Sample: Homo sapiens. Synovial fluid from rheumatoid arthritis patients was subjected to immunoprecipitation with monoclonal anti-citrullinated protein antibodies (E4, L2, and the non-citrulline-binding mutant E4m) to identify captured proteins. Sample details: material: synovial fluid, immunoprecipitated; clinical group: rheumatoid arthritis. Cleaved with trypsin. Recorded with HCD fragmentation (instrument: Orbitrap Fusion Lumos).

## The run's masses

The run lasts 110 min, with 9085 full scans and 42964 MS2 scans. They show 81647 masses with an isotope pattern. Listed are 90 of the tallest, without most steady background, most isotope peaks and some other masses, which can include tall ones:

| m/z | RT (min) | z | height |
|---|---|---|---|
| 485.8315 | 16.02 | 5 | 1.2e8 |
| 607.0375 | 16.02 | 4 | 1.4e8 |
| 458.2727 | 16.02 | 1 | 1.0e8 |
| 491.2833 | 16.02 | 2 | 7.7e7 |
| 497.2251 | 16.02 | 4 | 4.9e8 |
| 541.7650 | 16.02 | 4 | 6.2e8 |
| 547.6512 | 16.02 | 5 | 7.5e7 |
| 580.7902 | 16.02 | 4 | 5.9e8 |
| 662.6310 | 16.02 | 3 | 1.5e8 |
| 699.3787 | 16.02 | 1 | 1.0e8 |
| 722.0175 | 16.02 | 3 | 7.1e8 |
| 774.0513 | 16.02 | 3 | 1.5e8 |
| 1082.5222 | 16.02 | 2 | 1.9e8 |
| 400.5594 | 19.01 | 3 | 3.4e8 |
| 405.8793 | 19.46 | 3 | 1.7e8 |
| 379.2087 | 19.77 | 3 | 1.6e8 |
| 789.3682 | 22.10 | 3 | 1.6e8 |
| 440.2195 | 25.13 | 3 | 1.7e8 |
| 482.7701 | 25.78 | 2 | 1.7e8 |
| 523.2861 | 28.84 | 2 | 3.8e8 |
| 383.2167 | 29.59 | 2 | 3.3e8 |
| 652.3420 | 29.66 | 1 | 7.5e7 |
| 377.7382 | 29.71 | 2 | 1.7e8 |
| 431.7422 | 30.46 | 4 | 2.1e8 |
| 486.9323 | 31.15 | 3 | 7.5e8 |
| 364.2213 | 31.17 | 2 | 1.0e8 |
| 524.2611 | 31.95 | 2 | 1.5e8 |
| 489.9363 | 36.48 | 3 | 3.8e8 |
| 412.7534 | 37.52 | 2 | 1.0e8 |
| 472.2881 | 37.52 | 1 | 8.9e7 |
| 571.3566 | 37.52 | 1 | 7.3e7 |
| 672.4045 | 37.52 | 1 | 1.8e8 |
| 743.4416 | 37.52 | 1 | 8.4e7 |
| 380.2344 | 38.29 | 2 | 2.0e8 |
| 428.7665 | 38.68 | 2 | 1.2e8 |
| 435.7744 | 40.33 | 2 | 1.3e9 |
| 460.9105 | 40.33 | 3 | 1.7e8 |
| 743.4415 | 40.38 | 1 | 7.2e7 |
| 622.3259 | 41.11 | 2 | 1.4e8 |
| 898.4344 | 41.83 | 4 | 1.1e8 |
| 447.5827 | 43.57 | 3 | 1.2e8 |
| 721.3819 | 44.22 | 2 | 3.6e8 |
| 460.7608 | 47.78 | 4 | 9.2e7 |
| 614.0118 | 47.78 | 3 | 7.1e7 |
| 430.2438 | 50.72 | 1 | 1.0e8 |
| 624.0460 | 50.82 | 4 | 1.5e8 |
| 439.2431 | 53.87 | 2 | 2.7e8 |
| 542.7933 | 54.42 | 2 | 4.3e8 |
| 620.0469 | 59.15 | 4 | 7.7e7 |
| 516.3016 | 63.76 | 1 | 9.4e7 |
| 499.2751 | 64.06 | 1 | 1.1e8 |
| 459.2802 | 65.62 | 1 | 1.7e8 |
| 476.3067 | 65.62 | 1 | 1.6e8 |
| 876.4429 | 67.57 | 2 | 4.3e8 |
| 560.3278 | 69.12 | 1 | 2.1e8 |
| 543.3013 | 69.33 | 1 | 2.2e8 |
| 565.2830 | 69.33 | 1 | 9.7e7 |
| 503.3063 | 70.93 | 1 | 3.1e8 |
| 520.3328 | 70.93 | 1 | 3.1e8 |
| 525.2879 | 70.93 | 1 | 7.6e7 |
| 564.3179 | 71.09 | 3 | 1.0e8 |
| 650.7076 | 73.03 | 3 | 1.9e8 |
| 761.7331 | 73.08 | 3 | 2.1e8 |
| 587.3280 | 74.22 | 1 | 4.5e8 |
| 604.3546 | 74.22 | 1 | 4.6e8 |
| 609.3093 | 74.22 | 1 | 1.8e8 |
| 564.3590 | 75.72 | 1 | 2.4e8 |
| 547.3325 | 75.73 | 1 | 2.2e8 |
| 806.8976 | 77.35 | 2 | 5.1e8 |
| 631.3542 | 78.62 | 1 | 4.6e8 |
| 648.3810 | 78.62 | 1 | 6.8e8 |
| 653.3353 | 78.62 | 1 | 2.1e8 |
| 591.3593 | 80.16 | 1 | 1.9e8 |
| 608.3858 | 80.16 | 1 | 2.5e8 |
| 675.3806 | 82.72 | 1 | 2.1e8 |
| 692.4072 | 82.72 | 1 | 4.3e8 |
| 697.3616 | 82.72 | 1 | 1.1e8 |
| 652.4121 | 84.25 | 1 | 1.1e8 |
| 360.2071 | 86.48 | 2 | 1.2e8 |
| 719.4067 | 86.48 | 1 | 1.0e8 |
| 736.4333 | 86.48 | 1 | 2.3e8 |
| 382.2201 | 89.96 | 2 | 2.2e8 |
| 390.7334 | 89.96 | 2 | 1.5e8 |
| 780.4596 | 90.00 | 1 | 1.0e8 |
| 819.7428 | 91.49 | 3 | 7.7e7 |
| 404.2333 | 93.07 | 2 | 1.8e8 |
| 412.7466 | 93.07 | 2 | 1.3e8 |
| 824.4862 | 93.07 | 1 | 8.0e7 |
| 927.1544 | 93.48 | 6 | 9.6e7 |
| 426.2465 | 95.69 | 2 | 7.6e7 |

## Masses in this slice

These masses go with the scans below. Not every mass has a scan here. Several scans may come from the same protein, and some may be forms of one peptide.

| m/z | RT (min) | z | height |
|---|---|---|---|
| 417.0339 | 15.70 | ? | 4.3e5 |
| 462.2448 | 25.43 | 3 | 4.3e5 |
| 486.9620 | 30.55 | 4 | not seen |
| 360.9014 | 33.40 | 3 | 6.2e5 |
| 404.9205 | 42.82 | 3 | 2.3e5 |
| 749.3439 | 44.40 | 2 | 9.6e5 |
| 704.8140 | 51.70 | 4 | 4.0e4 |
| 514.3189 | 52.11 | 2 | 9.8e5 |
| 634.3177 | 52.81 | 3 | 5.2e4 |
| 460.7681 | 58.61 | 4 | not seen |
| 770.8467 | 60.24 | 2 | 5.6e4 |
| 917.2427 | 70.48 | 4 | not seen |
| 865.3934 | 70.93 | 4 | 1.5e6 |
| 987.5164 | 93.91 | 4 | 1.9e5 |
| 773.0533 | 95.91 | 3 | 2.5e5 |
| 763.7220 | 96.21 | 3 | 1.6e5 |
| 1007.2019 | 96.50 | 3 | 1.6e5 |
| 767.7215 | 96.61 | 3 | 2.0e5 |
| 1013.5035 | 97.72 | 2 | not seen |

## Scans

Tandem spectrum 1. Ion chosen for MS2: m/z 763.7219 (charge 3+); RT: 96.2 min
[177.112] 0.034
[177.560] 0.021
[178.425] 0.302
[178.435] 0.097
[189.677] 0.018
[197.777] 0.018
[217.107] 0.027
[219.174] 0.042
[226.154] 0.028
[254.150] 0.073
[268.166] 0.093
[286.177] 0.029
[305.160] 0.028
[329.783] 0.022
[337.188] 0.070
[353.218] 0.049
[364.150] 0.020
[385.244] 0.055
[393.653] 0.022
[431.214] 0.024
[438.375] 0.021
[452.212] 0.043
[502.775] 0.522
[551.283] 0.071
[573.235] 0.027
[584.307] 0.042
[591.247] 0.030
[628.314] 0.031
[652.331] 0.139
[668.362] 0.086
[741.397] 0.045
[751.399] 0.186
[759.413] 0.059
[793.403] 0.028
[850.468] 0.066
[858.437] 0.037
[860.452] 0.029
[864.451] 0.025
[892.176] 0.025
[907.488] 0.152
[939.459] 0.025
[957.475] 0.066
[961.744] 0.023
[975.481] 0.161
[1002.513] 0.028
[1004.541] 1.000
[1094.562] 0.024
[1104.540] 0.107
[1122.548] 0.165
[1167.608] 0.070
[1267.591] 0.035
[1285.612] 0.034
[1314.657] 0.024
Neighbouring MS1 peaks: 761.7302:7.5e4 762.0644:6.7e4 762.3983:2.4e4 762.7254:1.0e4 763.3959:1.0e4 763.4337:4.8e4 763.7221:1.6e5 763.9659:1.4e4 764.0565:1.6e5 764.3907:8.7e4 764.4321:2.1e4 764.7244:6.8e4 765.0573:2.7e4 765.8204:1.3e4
Peak labels:
ion	m/z
PGV internal	254.15
b3-H2O	268.17
b3	286.18
y2	337.19
PGVV internal	353.22
TDF internal	364.15
b4	385.24
TITD internal	431.21
y3	452.21
y9²⁺	502.78
y4	551.28
y10²⁺	584.31
b6-H2O	628.31
y5	652.33
b7-H2O	741.40
y6	751.40
b7	759.41
y7	850.47
b8	860.45
y8	907.49
b9-H2O	957.48
b9	975.48
y9	1004.54
a10	1094.56
b10-H2O	1104.54
b10	1122.55
y10	1167.61
b11	1285.61
Peptide: ATLVC(+57.02)TITDFYPGVVTVDW(+3.99)K
Estimated probability: 90%
Could also be: n/a

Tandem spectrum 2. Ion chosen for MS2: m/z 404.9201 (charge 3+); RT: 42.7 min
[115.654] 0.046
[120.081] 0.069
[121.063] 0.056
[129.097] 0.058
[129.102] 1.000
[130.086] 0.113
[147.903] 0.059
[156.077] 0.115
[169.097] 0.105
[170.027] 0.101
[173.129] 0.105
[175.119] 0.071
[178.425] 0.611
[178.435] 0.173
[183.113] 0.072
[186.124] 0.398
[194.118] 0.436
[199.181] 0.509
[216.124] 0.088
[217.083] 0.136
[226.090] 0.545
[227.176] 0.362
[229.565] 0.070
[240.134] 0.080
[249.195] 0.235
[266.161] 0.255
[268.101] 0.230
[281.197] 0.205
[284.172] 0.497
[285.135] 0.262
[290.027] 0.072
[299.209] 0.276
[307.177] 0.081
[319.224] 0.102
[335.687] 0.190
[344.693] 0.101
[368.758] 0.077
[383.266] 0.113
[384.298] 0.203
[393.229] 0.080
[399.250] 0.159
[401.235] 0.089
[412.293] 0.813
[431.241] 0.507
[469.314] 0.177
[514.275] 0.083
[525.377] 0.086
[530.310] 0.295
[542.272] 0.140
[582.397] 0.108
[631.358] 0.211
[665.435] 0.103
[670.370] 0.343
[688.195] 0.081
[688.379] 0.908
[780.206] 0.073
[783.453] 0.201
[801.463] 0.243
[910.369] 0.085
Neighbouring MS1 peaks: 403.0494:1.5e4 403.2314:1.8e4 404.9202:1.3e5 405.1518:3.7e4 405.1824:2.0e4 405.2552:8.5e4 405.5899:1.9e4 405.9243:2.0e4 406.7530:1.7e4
Peak labels:
ion	m/z
immonium F	120.08
y1-H2O	129.10
y1-NH3	130.09
b2-NH3	169.10
b2	186.12
LL-CO internal	199.18
y3²⁺	216.12
LL internal	227.18
y2-H2O	266.16
b3-H2O	281.20
y2	284.17
FH internal	285.14
b3	299.21
y5-H2O²⁺	307.18
y6-H2O²⁺	335.69
y6²⁺	344.69
a4	384.30
y7²⁺	401.24
b4	412.29
y3	431.24
b5	525.38
y4	530.31
b6	582.40
y5	631.36
b7-H2O	665.44
y6-H2O	670.37
y6	688.38
y7-H2O	783.45
y7	801.46
Peptide: GKLLIGTVFHK
Estimated probability: 90%
Could also be: GKILIGTVFHK (prob. 10%)
Leucine and isoleucine cannot be told apart here.
From: Serum paraoxonase/arylesterase 1 (PON1, P27169) (or a close relative)

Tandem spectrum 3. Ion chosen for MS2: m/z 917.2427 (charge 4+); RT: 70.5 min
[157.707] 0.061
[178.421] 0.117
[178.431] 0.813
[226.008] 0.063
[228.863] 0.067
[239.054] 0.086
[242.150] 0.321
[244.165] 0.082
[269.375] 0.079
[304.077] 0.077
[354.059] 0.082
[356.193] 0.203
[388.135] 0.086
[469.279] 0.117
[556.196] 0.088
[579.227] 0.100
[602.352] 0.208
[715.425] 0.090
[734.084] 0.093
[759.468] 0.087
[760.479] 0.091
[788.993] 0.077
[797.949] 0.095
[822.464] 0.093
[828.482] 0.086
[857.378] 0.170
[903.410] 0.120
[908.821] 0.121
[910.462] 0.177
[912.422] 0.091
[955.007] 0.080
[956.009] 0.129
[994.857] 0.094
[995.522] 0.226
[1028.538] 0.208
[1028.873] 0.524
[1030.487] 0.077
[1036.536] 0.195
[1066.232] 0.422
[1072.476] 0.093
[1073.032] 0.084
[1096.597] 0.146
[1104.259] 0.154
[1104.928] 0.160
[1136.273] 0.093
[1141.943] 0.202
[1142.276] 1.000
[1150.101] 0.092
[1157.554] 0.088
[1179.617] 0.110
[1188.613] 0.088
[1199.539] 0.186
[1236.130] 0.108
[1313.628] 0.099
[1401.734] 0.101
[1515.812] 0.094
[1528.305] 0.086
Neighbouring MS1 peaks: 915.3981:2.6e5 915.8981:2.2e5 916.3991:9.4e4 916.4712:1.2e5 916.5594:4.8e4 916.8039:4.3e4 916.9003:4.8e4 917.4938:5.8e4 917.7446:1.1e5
Peak labels:
ion	m/z
b2	242.15
b3	356.19
b4	469.28
y16²⁺	797.95
y26³⁺	908.82
y19²⁺	955.01
y28³⁺	994.86
y29³⁺	1028.54
y29³⁺ iso1	1028.87
y20²⁺	1036.54
y30³⁺	1066.23
y11	1096.60
y32³⁺	1141.94
y32³⁺ iso1	1142.28
y22²⁺	1150.10
Peptide: IQNILTEEPKVTQVYAENGTVLQGSTVASVYKGK isolated at M+1
Estimated probability: 90%
Could also be: n/a
From: Serum paraoxonase/arylesterase 1 (PON1, P27169)

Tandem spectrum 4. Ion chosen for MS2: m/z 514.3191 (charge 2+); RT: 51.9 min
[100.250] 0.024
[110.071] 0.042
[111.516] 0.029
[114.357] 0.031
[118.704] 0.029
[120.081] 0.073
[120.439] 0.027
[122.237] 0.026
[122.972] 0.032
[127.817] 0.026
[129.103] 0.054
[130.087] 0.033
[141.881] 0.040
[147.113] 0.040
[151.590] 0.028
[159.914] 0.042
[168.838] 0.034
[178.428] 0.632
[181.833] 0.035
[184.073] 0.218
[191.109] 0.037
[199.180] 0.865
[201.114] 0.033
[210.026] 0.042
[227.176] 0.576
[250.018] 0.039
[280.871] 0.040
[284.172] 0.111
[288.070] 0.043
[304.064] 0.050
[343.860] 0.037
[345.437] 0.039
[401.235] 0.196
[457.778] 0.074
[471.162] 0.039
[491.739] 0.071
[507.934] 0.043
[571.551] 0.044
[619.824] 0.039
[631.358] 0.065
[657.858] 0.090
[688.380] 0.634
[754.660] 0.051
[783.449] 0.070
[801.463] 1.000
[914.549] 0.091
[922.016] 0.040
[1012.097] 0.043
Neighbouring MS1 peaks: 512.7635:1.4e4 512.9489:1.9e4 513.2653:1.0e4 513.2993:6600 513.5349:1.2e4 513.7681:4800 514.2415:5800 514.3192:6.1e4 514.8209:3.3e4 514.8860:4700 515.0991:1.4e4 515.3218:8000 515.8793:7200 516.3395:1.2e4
Relative to scan 2, this peptide measures about 185.11 Da lighter. Shared peaks include that scan's y2, y5, y6, y7 and y7²⁺. Shifted by that mass: scan 2's b4 to 227.18 (b2 here).
Peak labels:
ion	m/z
immonium H	110.07
immonium F	120.08
y1-H2O	129.10
y1-NH3	130.09
y1	147.11
a2	199.18
b2	227.18
y2	284.17
y7²⁺	401.24
y8²⁺	457.78
y5	631.36
y6	688.38
y7-H2O	783.45
y7	801.46
y8	914.55
Peptide: LLIGTVFHK
Estimated probability: 90%
Could also be: ILIGTVFHK (prob. 10%)
Leucine and isoleucine cannot be told apart here.
From: Serum paraoxonase/arylesterase 1 (PON1, P27169) (or a close relative)

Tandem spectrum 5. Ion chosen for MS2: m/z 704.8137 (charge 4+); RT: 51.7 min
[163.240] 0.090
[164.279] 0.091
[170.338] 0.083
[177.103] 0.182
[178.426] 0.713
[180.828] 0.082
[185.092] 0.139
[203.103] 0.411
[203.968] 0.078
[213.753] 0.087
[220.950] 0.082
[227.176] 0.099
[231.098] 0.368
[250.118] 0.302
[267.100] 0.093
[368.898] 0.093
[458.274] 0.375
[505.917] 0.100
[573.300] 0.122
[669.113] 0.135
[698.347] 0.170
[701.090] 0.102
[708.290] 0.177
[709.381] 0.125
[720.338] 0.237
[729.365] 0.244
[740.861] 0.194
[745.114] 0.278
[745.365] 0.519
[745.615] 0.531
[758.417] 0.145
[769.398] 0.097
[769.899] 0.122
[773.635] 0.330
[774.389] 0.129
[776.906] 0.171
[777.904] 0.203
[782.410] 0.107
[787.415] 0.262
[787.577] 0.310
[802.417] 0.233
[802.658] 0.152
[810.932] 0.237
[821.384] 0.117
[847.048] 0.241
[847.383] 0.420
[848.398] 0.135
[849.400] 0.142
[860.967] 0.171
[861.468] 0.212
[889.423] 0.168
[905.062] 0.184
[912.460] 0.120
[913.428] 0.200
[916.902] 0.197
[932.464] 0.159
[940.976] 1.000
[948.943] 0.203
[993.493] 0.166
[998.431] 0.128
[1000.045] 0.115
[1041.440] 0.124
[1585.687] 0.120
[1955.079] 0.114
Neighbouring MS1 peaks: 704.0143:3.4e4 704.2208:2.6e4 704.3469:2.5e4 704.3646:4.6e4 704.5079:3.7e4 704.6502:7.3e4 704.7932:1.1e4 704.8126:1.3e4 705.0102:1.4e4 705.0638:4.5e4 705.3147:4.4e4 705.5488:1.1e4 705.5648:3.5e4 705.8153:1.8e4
Peak labels:
ion	m/z
a2	250.12
y4	458.27
y5	573.30
b5	708.29
y6	720.34
y7	821.38
y20³⁺	847.05
y20³⁺ iso1	847.38
y14²⁺	913.43
b14²⁺	916.90
y15²⁺	948.94
b15²⁺	998.43
Peptide: NYC(+57.02)RNPDAEIRPWC(+57.02)YTM(+15.99)DPSVR
Estimated probability: 90%
Could also be: n/a
From: Apolipoprotein(a) (LPA, P08519)

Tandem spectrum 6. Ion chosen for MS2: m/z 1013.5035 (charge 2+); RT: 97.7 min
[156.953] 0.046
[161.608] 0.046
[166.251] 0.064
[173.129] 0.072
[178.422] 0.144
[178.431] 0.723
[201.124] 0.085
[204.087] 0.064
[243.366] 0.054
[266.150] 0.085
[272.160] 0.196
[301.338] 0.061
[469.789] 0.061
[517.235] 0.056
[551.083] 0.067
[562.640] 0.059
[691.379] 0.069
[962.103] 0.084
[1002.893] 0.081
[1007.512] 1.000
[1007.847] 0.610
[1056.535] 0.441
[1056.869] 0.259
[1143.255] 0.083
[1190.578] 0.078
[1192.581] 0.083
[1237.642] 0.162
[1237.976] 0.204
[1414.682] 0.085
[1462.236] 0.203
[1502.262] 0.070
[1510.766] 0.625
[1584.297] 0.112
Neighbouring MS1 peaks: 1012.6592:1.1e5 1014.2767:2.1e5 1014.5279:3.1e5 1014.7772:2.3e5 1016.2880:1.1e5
Peak labels: nothing assigned
Peptide: no reliable match

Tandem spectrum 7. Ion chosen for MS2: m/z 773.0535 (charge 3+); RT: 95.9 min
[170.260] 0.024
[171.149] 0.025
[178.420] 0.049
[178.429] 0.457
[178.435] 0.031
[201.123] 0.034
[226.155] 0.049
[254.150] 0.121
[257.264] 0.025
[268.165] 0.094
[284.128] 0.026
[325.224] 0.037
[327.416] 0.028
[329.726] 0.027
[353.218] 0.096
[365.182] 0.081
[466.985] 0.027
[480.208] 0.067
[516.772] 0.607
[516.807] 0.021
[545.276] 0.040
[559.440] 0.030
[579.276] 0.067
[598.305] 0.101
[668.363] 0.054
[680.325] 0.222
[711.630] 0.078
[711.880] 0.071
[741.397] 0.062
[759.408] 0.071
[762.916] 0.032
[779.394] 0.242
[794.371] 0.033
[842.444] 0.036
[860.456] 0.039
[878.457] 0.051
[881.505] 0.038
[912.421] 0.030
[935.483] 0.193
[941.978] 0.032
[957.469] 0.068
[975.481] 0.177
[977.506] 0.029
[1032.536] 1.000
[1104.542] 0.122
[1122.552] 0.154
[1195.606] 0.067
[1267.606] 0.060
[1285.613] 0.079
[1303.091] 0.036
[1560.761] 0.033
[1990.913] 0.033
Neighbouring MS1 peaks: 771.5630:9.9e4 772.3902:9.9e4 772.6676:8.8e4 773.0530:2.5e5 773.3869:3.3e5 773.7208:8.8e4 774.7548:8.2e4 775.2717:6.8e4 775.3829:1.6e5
Against scan 1, the neutral mass is about 27.99 Da heavier. Recurring here: scan 1's b7, b8, b9, b10 and b11. Shifted by that mass: scan 1's y2 to 365.18, y3 to 480.21, y4 to 579.28, y5 to 680.33, y6 to 779.39.
Peak labels:
ion	m/z
VT internal	201.12
PGV internal	254.15
b3-H2O	268.17
PGVV internal	353.22
y2	365.18
y3	480.21
y9²⁺	516.77
b5	545.28
y4	579.28
y10²⁺	598.31
y5	680.33
b7-H2O	741.40
b7	759.41
y6	779.39
b8-H2O	842.44
b8	860.46
y7	878.46
y8	935.48
b9-H2O	957.47
b9	975.48
y9	1032.54
b10-H2O	1104.54
b10	1122.55
y10	1195.61
b11-H2O	1267.61
b11	1285.61
Peptide: ATLVC(+57.02)TITDFYPGVVTVDW(+31.99)K
Estimated probability: 90%
Could also be: n/a

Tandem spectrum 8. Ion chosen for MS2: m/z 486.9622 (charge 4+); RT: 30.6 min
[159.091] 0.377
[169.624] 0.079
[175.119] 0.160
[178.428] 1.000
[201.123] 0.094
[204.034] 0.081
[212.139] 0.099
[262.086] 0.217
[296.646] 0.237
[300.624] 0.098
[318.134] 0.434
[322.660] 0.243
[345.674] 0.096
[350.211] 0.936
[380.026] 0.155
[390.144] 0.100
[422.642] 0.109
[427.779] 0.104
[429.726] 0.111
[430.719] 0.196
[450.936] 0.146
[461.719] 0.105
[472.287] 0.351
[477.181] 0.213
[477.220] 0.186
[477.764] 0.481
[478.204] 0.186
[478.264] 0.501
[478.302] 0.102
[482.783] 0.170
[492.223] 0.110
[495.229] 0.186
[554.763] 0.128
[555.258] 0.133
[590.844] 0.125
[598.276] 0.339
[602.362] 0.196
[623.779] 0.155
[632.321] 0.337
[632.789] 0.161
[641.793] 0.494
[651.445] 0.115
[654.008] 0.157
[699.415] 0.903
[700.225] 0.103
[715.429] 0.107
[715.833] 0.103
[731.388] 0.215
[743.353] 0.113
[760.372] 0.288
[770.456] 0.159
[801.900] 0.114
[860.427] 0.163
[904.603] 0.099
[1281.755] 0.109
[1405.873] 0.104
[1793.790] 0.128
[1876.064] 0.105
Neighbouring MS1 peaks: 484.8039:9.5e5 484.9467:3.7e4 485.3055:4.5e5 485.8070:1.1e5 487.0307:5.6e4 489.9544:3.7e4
Peak labels:
ion	m/z
immonium W	159.09
y1	175.12
b2	262.09
b3	390.14
y6²⁺	430.72
b4	477.18
y8²⁺	554.76
y9²⁺	598.28
y10-H2O²⁺	632.79
y10²⁺	641.79
y6	860.43
Peptide: TC(+57.02)QSWSSM(+15.99)TPHWHQR
Estimated probability: 99%
Could also be: n/a
From: Apolipoprotein(a) (LPA, P08519)
Further peaks fit a co-eluting peptide: QTHQPPAPNSLIR/3 at m/z 486.93, with b4 495.23, y5 602.36, y6 699.42, b7 760.37, y7 770.46

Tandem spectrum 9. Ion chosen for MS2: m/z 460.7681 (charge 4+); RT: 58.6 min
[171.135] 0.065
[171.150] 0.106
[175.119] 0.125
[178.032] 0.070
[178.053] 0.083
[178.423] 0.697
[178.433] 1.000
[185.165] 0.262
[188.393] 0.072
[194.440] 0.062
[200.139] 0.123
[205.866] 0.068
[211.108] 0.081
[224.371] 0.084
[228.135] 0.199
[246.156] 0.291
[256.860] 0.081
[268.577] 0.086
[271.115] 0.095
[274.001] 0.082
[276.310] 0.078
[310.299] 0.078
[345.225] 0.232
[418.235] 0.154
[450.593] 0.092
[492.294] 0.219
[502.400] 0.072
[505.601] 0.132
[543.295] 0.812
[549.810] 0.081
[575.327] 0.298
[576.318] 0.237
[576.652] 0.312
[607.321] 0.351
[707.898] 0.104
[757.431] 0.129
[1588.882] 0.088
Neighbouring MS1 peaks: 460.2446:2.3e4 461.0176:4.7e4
Peak labels:
ion	m/z
y1	175.12
a2	200.14
b2-NH3	211.11
b2	228.14
y2	246.16
y3	345.23
y4	492.29
y5	607.32
y12²⁺	707.90
y13²⁺	757.43
Peptide: VQVVAGKKYFIDFVAR
Estimated probability: 99%
Could also be: n/a
From: Kininogen-1 (KNG1, P01042)

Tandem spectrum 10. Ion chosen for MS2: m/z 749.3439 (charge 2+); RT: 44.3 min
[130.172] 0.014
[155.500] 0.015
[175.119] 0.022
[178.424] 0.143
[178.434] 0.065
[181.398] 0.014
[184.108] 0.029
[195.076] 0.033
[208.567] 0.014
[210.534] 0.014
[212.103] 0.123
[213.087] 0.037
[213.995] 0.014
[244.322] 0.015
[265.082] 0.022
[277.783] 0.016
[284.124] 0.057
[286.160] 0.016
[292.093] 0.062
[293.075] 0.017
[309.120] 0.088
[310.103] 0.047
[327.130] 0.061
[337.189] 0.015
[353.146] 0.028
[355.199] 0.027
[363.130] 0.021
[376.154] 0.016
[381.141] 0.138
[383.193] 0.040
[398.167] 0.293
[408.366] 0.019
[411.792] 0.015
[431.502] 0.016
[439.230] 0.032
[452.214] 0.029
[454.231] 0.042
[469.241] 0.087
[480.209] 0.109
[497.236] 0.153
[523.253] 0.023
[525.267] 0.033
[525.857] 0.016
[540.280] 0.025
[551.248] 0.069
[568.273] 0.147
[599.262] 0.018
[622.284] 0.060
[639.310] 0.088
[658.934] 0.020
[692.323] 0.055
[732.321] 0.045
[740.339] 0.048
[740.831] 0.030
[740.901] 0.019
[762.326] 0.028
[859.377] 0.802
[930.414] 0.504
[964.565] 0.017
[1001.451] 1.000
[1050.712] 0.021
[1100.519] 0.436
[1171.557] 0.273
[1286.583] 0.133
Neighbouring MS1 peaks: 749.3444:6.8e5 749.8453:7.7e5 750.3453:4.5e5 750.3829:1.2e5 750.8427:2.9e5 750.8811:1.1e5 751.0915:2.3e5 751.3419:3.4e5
Peak labels:
ion	m/z
y1	175.12
a2	184.11
b2-NH3	195.08
b2	212.10
PD internal	213.09
PDA internal	284.12
b3-H2O	309.12
b3-NH3	310.10
b3	327.13
b4-NH3	381.14
PDAV internal	383.19
b4	398.17
y3	439.23
PDAVA internal	454.23
a5	469.24
b5-NH3	480.21
b5	497.24
PDAVAA internal	525.27
a6	540.28
b6-NH3	551.25
b6	568.27
y4	599.26
b7-NH3	622.28
b7	639.31
y12²⁺	692.32
precursor-H2O²⁺	740.34
precursor-NH3²⁺	740.83
y5	762.33
y6	859.38
y7	930.41
y8	1001.45
y9	1100.52
y10	1171.56
y11	1286.58
Peptide: NPDAVAAPYC(+57.02)YTR
Estimated probability: 99%
Could also be: n/a
From: Apolipoprotein(a) (LPA, P08519)

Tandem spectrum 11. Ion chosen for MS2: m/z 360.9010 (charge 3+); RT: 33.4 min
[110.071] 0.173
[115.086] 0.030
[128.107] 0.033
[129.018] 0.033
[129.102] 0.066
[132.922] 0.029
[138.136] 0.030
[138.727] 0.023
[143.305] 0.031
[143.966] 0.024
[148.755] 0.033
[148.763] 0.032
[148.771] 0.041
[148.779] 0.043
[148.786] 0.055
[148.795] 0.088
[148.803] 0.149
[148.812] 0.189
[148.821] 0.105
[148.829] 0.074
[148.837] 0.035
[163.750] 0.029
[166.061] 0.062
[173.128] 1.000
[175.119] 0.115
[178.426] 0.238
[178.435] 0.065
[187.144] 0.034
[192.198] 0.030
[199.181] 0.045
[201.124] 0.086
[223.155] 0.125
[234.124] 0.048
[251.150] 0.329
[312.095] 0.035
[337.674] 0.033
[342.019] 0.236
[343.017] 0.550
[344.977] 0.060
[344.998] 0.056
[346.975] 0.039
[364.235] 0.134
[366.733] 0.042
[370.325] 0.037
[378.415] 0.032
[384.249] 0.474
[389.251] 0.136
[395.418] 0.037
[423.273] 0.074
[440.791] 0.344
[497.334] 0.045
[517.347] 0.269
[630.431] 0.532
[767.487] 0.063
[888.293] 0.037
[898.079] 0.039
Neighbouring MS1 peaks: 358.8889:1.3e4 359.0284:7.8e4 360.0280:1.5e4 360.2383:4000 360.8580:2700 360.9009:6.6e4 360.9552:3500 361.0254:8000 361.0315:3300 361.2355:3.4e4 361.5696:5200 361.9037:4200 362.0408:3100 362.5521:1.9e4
Peak labels:
ion	m/z
immonium H	110.07
a2	173.13
y1	175.12
b2	201.12
LH-CO internal	223.16
LH internal	251.15
LLH internal	364.24
y6²⁺	384.25
y3	389.25
y7²⁺	440.79
y8²⁺	497.33
y4	517.35
y5	630.43
y6	767.49
Peptide: SLLHLKTIR
Estimated probability: 99%
Could also be: n/a
From: Serum paraoxonase/arylesterase 1 (PON1, P27169)

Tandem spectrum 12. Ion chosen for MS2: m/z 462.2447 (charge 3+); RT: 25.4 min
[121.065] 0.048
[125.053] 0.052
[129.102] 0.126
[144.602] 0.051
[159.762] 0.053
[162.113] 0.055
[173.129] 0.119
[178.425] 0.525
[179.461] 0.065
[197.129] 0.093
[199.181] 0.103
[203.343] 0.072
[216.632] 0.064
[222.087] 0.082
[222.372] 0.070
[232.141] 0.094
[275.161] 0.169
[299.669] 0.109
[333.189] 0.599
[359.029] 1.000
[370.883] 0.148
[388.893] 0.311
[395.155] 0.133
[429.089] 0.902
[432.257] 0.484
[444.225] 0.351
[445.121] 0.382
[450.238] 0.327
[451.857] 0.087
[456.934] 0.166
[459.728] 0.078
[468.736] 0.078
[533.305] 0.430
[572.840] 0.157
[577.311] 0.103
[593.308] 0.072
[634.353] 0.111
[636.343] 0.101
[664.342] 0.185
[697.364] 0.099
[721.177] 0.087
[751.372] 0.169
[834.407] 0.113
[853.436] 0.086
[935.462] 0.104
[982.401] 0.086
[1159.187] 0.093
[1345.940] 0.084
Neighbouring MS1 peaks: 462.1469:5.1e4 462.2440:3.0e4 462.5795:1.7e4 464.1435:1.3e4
Peak labels:
ion	m/z
y4²⁺	216.63
y2	232.14
y3	333.19
y4	432.26
y5	533.31
b5	577.31
y6	634.35
a6	636.34
b6	664.34
b7	751.37
b8-H2O	834.41
b9-H2O	935.46
Peptide: SYRGISSTTVTGR
Estimated probability: 99%
Could also be: n/a
From: Apolipoprotein(a) (LPA, P08519)

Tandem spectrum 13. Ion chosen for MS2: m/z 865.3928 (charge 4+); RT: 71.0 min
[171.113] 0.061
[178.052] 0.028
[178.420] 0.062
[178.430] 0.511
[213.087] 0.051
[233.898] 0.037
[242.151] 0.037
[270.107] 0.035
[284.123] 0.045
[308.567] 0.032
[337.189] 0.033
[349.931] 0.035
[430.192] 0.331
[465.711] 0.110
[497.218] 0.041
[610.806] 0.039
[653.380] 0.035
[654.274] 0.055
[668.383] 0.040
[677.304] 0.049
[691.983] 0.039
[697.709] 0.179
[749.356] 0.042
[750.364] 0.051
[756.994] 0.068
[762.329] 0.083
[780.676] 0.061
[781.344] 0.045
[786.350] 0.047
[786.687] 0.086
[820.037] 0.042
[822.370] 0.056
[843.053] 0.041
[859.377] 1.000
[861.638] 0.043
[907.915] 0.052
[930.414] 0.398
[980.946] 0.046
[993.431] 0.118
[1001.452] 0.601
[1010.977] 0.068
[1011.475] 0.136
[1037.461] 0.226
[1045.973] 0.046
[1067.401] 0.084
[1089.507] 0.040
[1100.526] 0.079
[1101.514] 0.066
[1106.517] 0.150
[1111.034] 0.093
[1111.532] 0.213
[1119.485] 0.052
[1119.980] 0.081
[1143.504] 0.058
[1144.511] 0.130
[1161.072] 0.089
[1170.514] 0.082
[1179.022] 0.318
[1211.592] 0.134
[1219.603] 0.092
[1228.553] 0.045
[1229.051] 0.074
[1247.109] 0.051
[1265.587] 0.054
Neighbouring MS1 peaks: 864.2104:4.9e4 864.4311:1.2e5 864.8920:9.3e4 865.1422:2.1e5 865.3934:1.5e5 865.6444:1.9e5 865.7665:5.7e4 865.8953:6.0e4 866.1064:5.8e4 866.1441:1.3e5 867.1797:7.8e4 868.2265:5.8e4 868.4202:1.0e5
Peak labels:
ion	m/z
a2	171.11
PD internal	213.09
AGL internal	242.15
PDA internal	284.12
y6²⁺	430.19
y7²⁺	465.71
b5	654.27
y5	762.33
y6	859.38
y7	930.41
b9	993.43
y8	1001.45
b17²⁺	1037.46
y17²⁺	1045.97
y9	1100.53
b10	1106.52
y18²⁺	1119.49
y18²⁺ iso1	1119.98
b19²⁺	1143.50
b20-NH3²⁺	1170.51
b20²⁺	1179.02
b11	1219.60
b21²⁺	1228.55
b21²⁺ iso1	1229.05
Peptide: TPEYYPNAGLIM(+15.99)NYC(+57.02)RNPDAVAAPYC(+57.02)YTR isolated at M+2
Estimated probability: 90%
Could also be: n/a
From: Apolipoprotein(a) (LPA, P08519)

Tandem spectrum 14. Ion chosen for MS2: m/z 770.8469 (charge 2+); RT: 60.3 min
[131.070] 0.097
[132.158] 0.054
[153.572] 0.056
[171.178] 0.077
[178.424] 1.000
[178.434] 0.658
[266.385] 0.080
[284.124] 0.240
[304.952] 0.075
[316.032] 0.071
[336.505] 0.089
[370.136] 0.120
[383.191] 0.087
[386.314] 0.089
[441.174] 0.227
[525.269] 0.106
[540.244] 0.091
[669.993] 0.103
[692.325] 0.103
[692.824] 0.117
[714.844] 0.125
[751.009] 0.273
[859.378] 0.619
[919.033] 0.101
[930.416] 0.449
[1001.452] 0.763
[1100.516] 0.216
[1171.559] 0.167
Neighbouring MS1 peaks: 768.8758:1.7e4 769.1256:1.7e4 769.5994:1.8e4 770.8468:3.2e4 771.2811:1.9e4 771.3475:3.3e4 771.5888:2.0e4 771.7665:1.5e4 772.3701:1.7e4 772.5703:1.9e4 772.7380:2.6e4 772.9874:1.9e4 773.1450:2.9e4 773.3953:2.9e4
Against scan 10, this peptide measures about 43.01 Da heavier. Recurring here: that scan's y6, y7, y8, y9, y10 and y12²⁺. Moved by the same mass: that scan's b3 to 370.14, b4 to 441.17, b5 to 540.24.
Peak labels:
ion	m/z
PDA internal	284.12
b3	370.14
PDAV internal	383.19
b4	441.17
PDAVAA internal	525.27
b5	540.24
y12²⁺	692.33
y12²⁺ iso1	692.82
y6	859.38
y7	930.42
y8	1001.45
y9	1100.52
y10	1171.56
Peptide: (+43.01)-NPDAVAAPYC(+57.02)YTR
Estimated probability: 90%
Could also be: n/a
From: Apolipoprotein(a) (LPA, P08519)

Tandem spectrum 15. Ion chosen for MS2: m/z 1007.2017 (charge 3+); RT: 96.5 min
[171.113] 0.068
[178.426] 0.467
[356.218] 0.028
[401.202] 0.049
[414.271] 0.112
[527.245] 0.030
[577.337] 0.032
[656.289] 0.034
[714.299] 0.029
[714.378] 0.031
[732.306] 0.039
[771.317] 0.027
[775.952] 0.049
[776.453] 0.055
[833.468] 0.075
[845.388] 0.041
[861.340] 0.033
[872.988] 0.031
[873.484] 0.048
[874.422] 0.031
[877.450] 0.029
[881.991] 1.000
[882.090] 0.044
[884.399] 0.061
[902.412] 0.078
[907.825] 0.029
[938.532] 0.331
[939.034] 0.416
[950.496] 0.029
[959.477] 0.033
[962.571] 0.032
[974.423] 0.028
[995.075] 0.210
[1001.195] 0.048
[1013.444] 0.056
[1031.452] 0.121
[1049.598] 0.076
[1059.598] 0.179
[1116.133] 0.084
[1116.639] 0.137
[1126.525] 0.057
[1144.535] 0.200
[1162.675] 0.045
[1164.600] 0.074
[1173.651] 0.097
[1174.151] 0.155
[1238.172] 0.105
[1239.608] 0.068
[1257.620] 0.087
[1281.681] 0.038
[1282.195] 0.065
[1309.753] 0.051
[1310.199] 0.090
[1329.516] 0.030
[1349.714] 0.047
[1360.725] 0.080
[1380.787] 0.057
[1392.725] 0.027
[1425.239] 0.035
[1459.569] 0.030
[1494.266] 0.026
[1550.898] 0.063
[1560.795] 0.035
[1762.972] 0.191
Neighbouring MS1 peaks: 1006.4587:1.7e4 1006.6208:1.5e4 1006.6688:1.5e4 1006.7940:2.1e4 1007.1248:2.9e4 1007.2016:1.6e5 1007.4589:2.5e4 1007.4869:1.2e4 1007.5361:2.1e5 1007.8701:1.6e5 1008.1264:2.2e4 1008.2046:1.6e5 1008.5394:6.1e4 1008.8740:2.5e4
Peak labels:
ion	m/z
b2	171.11
LEI internal	356.22
b4	401.20
y4	414.27
b6-H2O	527.25
y5	577.34
b7-H2O	656.29
b8-H2O	771.32
y15²⁺	775.95
y15²⁺ iso1	776.45
y16²⁺	833.47
y17-H2O²⁺	872.99
y17-NH3²⁺	873.48
y17²⁺	881.99
b9-H2O	884.40
b9	902.41
y18²⁺	938.53
y18²⁺ iso1	939.03
y27³⁺	950.50
y9	962.57
y19²⁺	995.08
precursor-H2O³⁺	1001.20
b10-H2O	1013.44
b10	1031.45
y10	1049.60
y20²⁺	1059.60
y21²⁺	1116.13
y21²⁺ iso1	1116.64
b11-H2O	1126.53
b11	1144.54
y11	1162.68
y22²⁺	1173.65
y22²⁺ iso1	1174.15
y23²⁺	1238.17
b12-H2O	1239.61
b12	1257.62
y24²⁺	1281.68
y12	1309.75
y25²⁺	1310.20
y26²⁺	1360.73
y13	1380.79
y27²⁺	1425.24
y15	1550.90
y17	1762.97
Peptide: GIETGSEDLEILPN(+0.98)GLAFISSGLKYPGIK
Estimated probability: 99%
Could also be: n/a
From: Serum paraoxonase/arylesterase 1 (PON1, P27169)

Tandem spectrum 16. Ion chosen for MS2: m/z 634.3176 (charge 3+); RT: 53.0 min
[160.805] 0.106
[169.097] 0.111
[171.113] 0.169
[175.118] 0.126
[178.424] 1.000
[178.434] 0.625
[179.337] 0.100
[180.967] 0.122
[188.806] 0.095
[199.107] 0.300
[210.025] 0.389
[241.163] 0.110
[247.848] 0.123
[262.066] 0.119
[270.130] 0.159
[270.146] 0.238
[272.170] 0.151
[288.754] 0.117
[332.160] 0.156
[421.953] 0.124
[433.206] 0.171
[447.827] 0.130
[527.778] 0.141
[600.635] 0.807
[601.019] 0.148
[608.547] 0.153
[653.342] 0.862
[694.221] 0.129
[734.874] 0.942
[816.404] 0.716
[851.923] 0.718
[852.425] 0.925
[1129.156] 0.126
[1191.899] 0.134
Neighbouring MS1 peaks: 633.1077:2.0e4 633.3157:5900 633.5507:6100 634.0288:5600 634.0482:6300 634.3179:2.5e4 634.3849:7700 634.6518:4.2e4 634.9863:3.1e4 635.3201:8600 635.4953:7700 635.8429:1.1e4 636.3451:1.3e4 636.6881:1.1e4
Peak labels:
ion	m/z
PA internal	169.10
a2	171.11
y1	175.12
b2	199.11
b3	270.15
PAY internal	332.16
b4	433.21
y15³⁺	600.64
y11²⁺	653.34
y12²⁺	734.87
y13²⁺	816.40
y14²⁺	851.92
y14²⁺ iso1	852.43
Peptide: TPAYYPNAGLIKNYC(+57.02)R
Estimated probability: 90%
Could also be: n/a
From: Apolipoprotein(a) (LPA, P08519)

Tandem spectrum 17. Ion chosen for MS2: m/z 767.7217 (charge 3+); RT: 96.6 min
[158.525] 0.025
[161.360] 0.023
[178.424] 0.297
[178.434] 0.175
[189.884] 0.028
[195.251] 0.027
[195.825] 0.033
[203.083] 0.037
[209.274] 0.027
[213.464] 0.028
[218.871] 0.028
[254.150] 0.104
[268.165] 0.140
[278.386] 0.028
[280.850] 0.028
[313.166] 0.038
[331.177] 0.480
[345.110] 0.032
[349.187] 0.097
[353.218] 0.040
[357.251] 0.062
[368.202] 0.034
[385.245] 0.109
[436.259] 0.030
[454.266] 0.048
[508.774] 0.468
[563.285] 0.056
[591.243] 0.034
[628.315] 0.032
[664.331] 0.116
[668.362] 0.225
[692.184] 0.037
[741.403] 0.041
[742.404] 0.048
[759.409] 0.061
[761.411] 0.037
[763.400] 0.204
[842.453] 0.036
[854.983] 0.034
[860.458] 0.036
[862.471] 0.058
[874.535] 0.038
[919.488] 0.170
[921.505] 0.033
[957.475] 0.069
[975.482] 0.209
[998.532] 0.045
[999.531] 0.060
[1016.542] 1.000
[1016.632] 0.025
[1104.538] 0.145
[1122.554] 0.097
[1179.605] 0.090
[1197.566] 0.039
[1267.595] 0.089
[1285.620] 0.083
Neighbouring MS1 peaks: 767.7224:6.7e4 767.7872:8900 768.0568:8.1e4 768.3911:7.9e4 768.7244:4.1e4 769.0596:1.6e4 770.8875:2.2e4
Compared with scan 1, the neutral mass is about 12.00 Da heavier. Shared peaks include that scan's b4, b7, b8, b9, b10 and b11. Moved by the same mass: that scan's y2 to 349.19, y4 to 563.29, y5 to 664.33, y6 to 763.40, y7 to 862.47.
Peak labels:
ion	m/z
PGV internal	254.15
b3-H2O	268.17
y2-H2O	331.18
y2	349.19
PGVV internal	353.22
a4	357.25
b4	385.25
PGVVT internal	454.27
y9²⁺	508.77
y4	563.29
b6-H2O	628.32
y5	664.33
b7-H2O	741.40
b7	759.41
y6	763.40
b8-H2O	842.45
b8	860.46
y7	862.47
y8	919.49
b9-H2O	957.48
b9	975.48
y9-H2O	998.53
y9	1016.54
b10-H2O	1104.54
b10	1122.55
y10	1179.61
b11-H2O	1267.60
b11	1285.62
Peptide: ATLVC(+57.02)TITDFYPGVVTVDW(+15.99)K
Estimated probability: 75%
Could also be: n/a

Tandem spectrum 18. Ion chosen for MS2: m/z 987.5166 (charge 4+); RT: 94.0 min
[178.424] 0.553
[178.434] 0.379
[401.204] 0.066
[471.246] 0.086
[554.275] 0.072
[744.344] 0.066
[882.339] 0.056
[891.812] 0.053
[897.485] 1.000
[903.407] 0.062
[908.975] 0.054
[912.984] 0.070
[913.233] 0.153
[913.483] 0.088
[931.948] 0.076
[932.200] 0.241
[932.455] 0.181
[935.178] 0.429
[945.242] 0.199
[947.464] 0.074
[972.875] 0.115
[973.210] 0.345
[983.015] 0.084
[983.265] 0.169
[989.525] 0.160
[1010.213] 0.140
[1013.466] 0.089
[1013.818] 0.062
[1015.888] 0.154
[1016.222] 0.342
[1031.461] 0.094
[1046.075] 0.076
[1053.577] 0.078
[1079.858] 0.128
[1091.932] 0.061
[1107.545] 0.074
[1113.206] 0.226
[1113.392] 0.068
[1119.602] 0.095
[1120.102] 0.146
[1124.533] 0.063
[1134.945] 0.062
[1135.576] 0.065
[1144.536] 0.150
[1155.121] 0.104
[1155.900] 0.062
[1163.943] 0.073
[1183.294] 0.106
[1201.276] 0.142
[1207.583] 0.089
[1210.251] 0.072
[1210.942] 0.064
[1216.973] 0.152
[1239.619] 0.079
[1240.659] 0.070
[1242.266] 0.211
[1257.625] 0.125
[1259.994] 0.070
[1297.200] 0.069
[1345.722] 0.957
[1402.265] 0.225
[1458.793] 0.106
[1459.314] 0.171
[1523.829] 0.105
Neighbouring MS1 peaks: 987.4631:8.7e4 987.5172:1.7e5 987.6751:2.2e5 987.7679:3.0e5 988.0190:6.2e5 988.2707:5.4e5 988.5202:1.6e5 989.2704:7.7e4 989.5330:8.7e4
Compared with scan 15, the neutral mass is about 927.45 Da heavier. The peaks in common include scan 15's b4, b10, b11 and b12. Moved by the same mass, divided by the ion's charge: that scan's y16²⁺ to 1297.20 (y25²⁺ here), y17²⁺ to 1345.72 (y26²⁺ here), y18²⁺ to 1402.27 (y27²⁺ here), y19²⁺ to 1458.79 (y28²⁺ here).
Peak labels:
ion	m/z
b4	401.20
DLEI internal	471.25
y26³⁺	897.49
y27³⁺	935.18
y9	947.46
y28³⁺	972.88
y28³⁺ iso1	973.21
precursor-H2O⁴⁺	983.02
precursor-NH3⁴⁺	983.27
y19²⁺	989.53
y29³⁺	1015.89
y29³⁺ iso1	1016.22
b10	1031.46
y20²⁺	1046.08
y30³⁺	1053.58
y31³⁺	1091.93
y21²⁺	1119.60
y21²⁺ iso1	1120.10
y32³⁺	1134.95
b11	1144.54
y22²⁺	1155.12
y33³⁺	1163.94
b12-H2O	1239.62
b12	1257.63
y25²⁺	1297.20
y26²⁺	1345.72
y27²⁺	1402.27
y28²⁺	1458.79
Peptide: GIETGSEDLEILPNGLAFISSGLKYPGIKSFNPNSPGK
Estimated probability: 90%
Could also be: n/a
From: Serum paraoxonase/arylesterase 1 (PON1, P27169)

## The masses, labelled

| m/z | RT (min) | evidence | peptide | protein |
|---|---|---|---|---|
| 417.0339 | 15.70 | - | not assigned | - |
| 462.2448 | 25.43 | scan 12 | SYRGISSTTVTGR | LPA |
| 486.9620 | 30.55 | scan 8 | TC(+57.02)QSWSSM(+15.99)TPHWHQR | LPA |
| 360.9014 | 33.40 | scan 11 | SLLHLKTIR | PON1 |
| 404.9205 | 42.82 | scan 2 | GKLLIGTVFHK | PON1 (or a close relative) |
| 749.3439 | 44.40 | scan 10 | NPDAVAAPYC(+57.02)YTR | LPA |
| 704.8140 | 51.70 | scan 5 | NYC(+57.02)RNPDAEIRPWC(+57.02)YTM(+15.99)DPSVR | LPA |
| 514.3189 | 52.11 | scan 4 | LLIGTVFHK | PON1 (or a close relative) |
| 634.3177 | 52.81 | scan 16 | TPAYYPNAGLIKNYC(+57.02)R | LPA |
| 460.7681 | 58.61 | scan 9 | VQVVAGKKYFIDFVAR | KNG1 |
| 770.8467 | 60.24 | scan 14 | (+43.01)-NPDAVAAPYC(+57.02)YTR | LPA |
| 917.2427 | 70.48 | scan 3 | IQNILTEEPKVTQVYAENGTVLQGSTVASVYKGK isolated at M+1 | PON1 |
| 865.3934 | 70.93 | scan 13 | TPEYYPNAGLIM(+15.99)NYC(+57.02)RNPDAVAAPYC(+57.02)YTR isolated at M+2 | LPA |
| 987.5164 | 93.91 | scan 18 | GIETGSEDLEILPNGLAFISSGLKYPGIKSFNPNSPGK | PON1 |
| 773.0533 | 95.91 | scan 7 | ATLVC(+57.02)TITDFYPGVVTVDW(+31.99)K | - |
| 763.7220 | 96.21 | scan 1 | ATLVC(+57.02)TITDFYPGVVTVDW(+3.99)K | - |
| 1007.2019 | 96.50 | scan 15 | GIETGSEDLEILPN(+0.98)GLAFISSGLKYPGIK | PON1 |
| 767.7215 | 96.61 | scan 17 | ATLVC(+57.02)TITDFYPGVVTVDW(+15.99)K (uncertain) | - |
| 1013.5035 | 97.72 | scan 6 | not assigned | - |

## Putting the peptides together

- Scans 2, 3, 4, 11, 15 and 18: 6 peptides of Serum paraoxonase/arylesterase 1 (PON1, P27169). These scans cover residues 47-84, 152-160 and 307-349 of its 355 residues. 2 of the peptides could also come from a close relative.
- Scans 5, 8, 10, 12, 13, 14 and 16: 6 peptides of Apolipoprotein(a) (LPA, P08519). These scans cover residues 79-91, 177-205, 975-990, 1101-1122, 1188-1202 and 1509-1521 of its 2040 residues.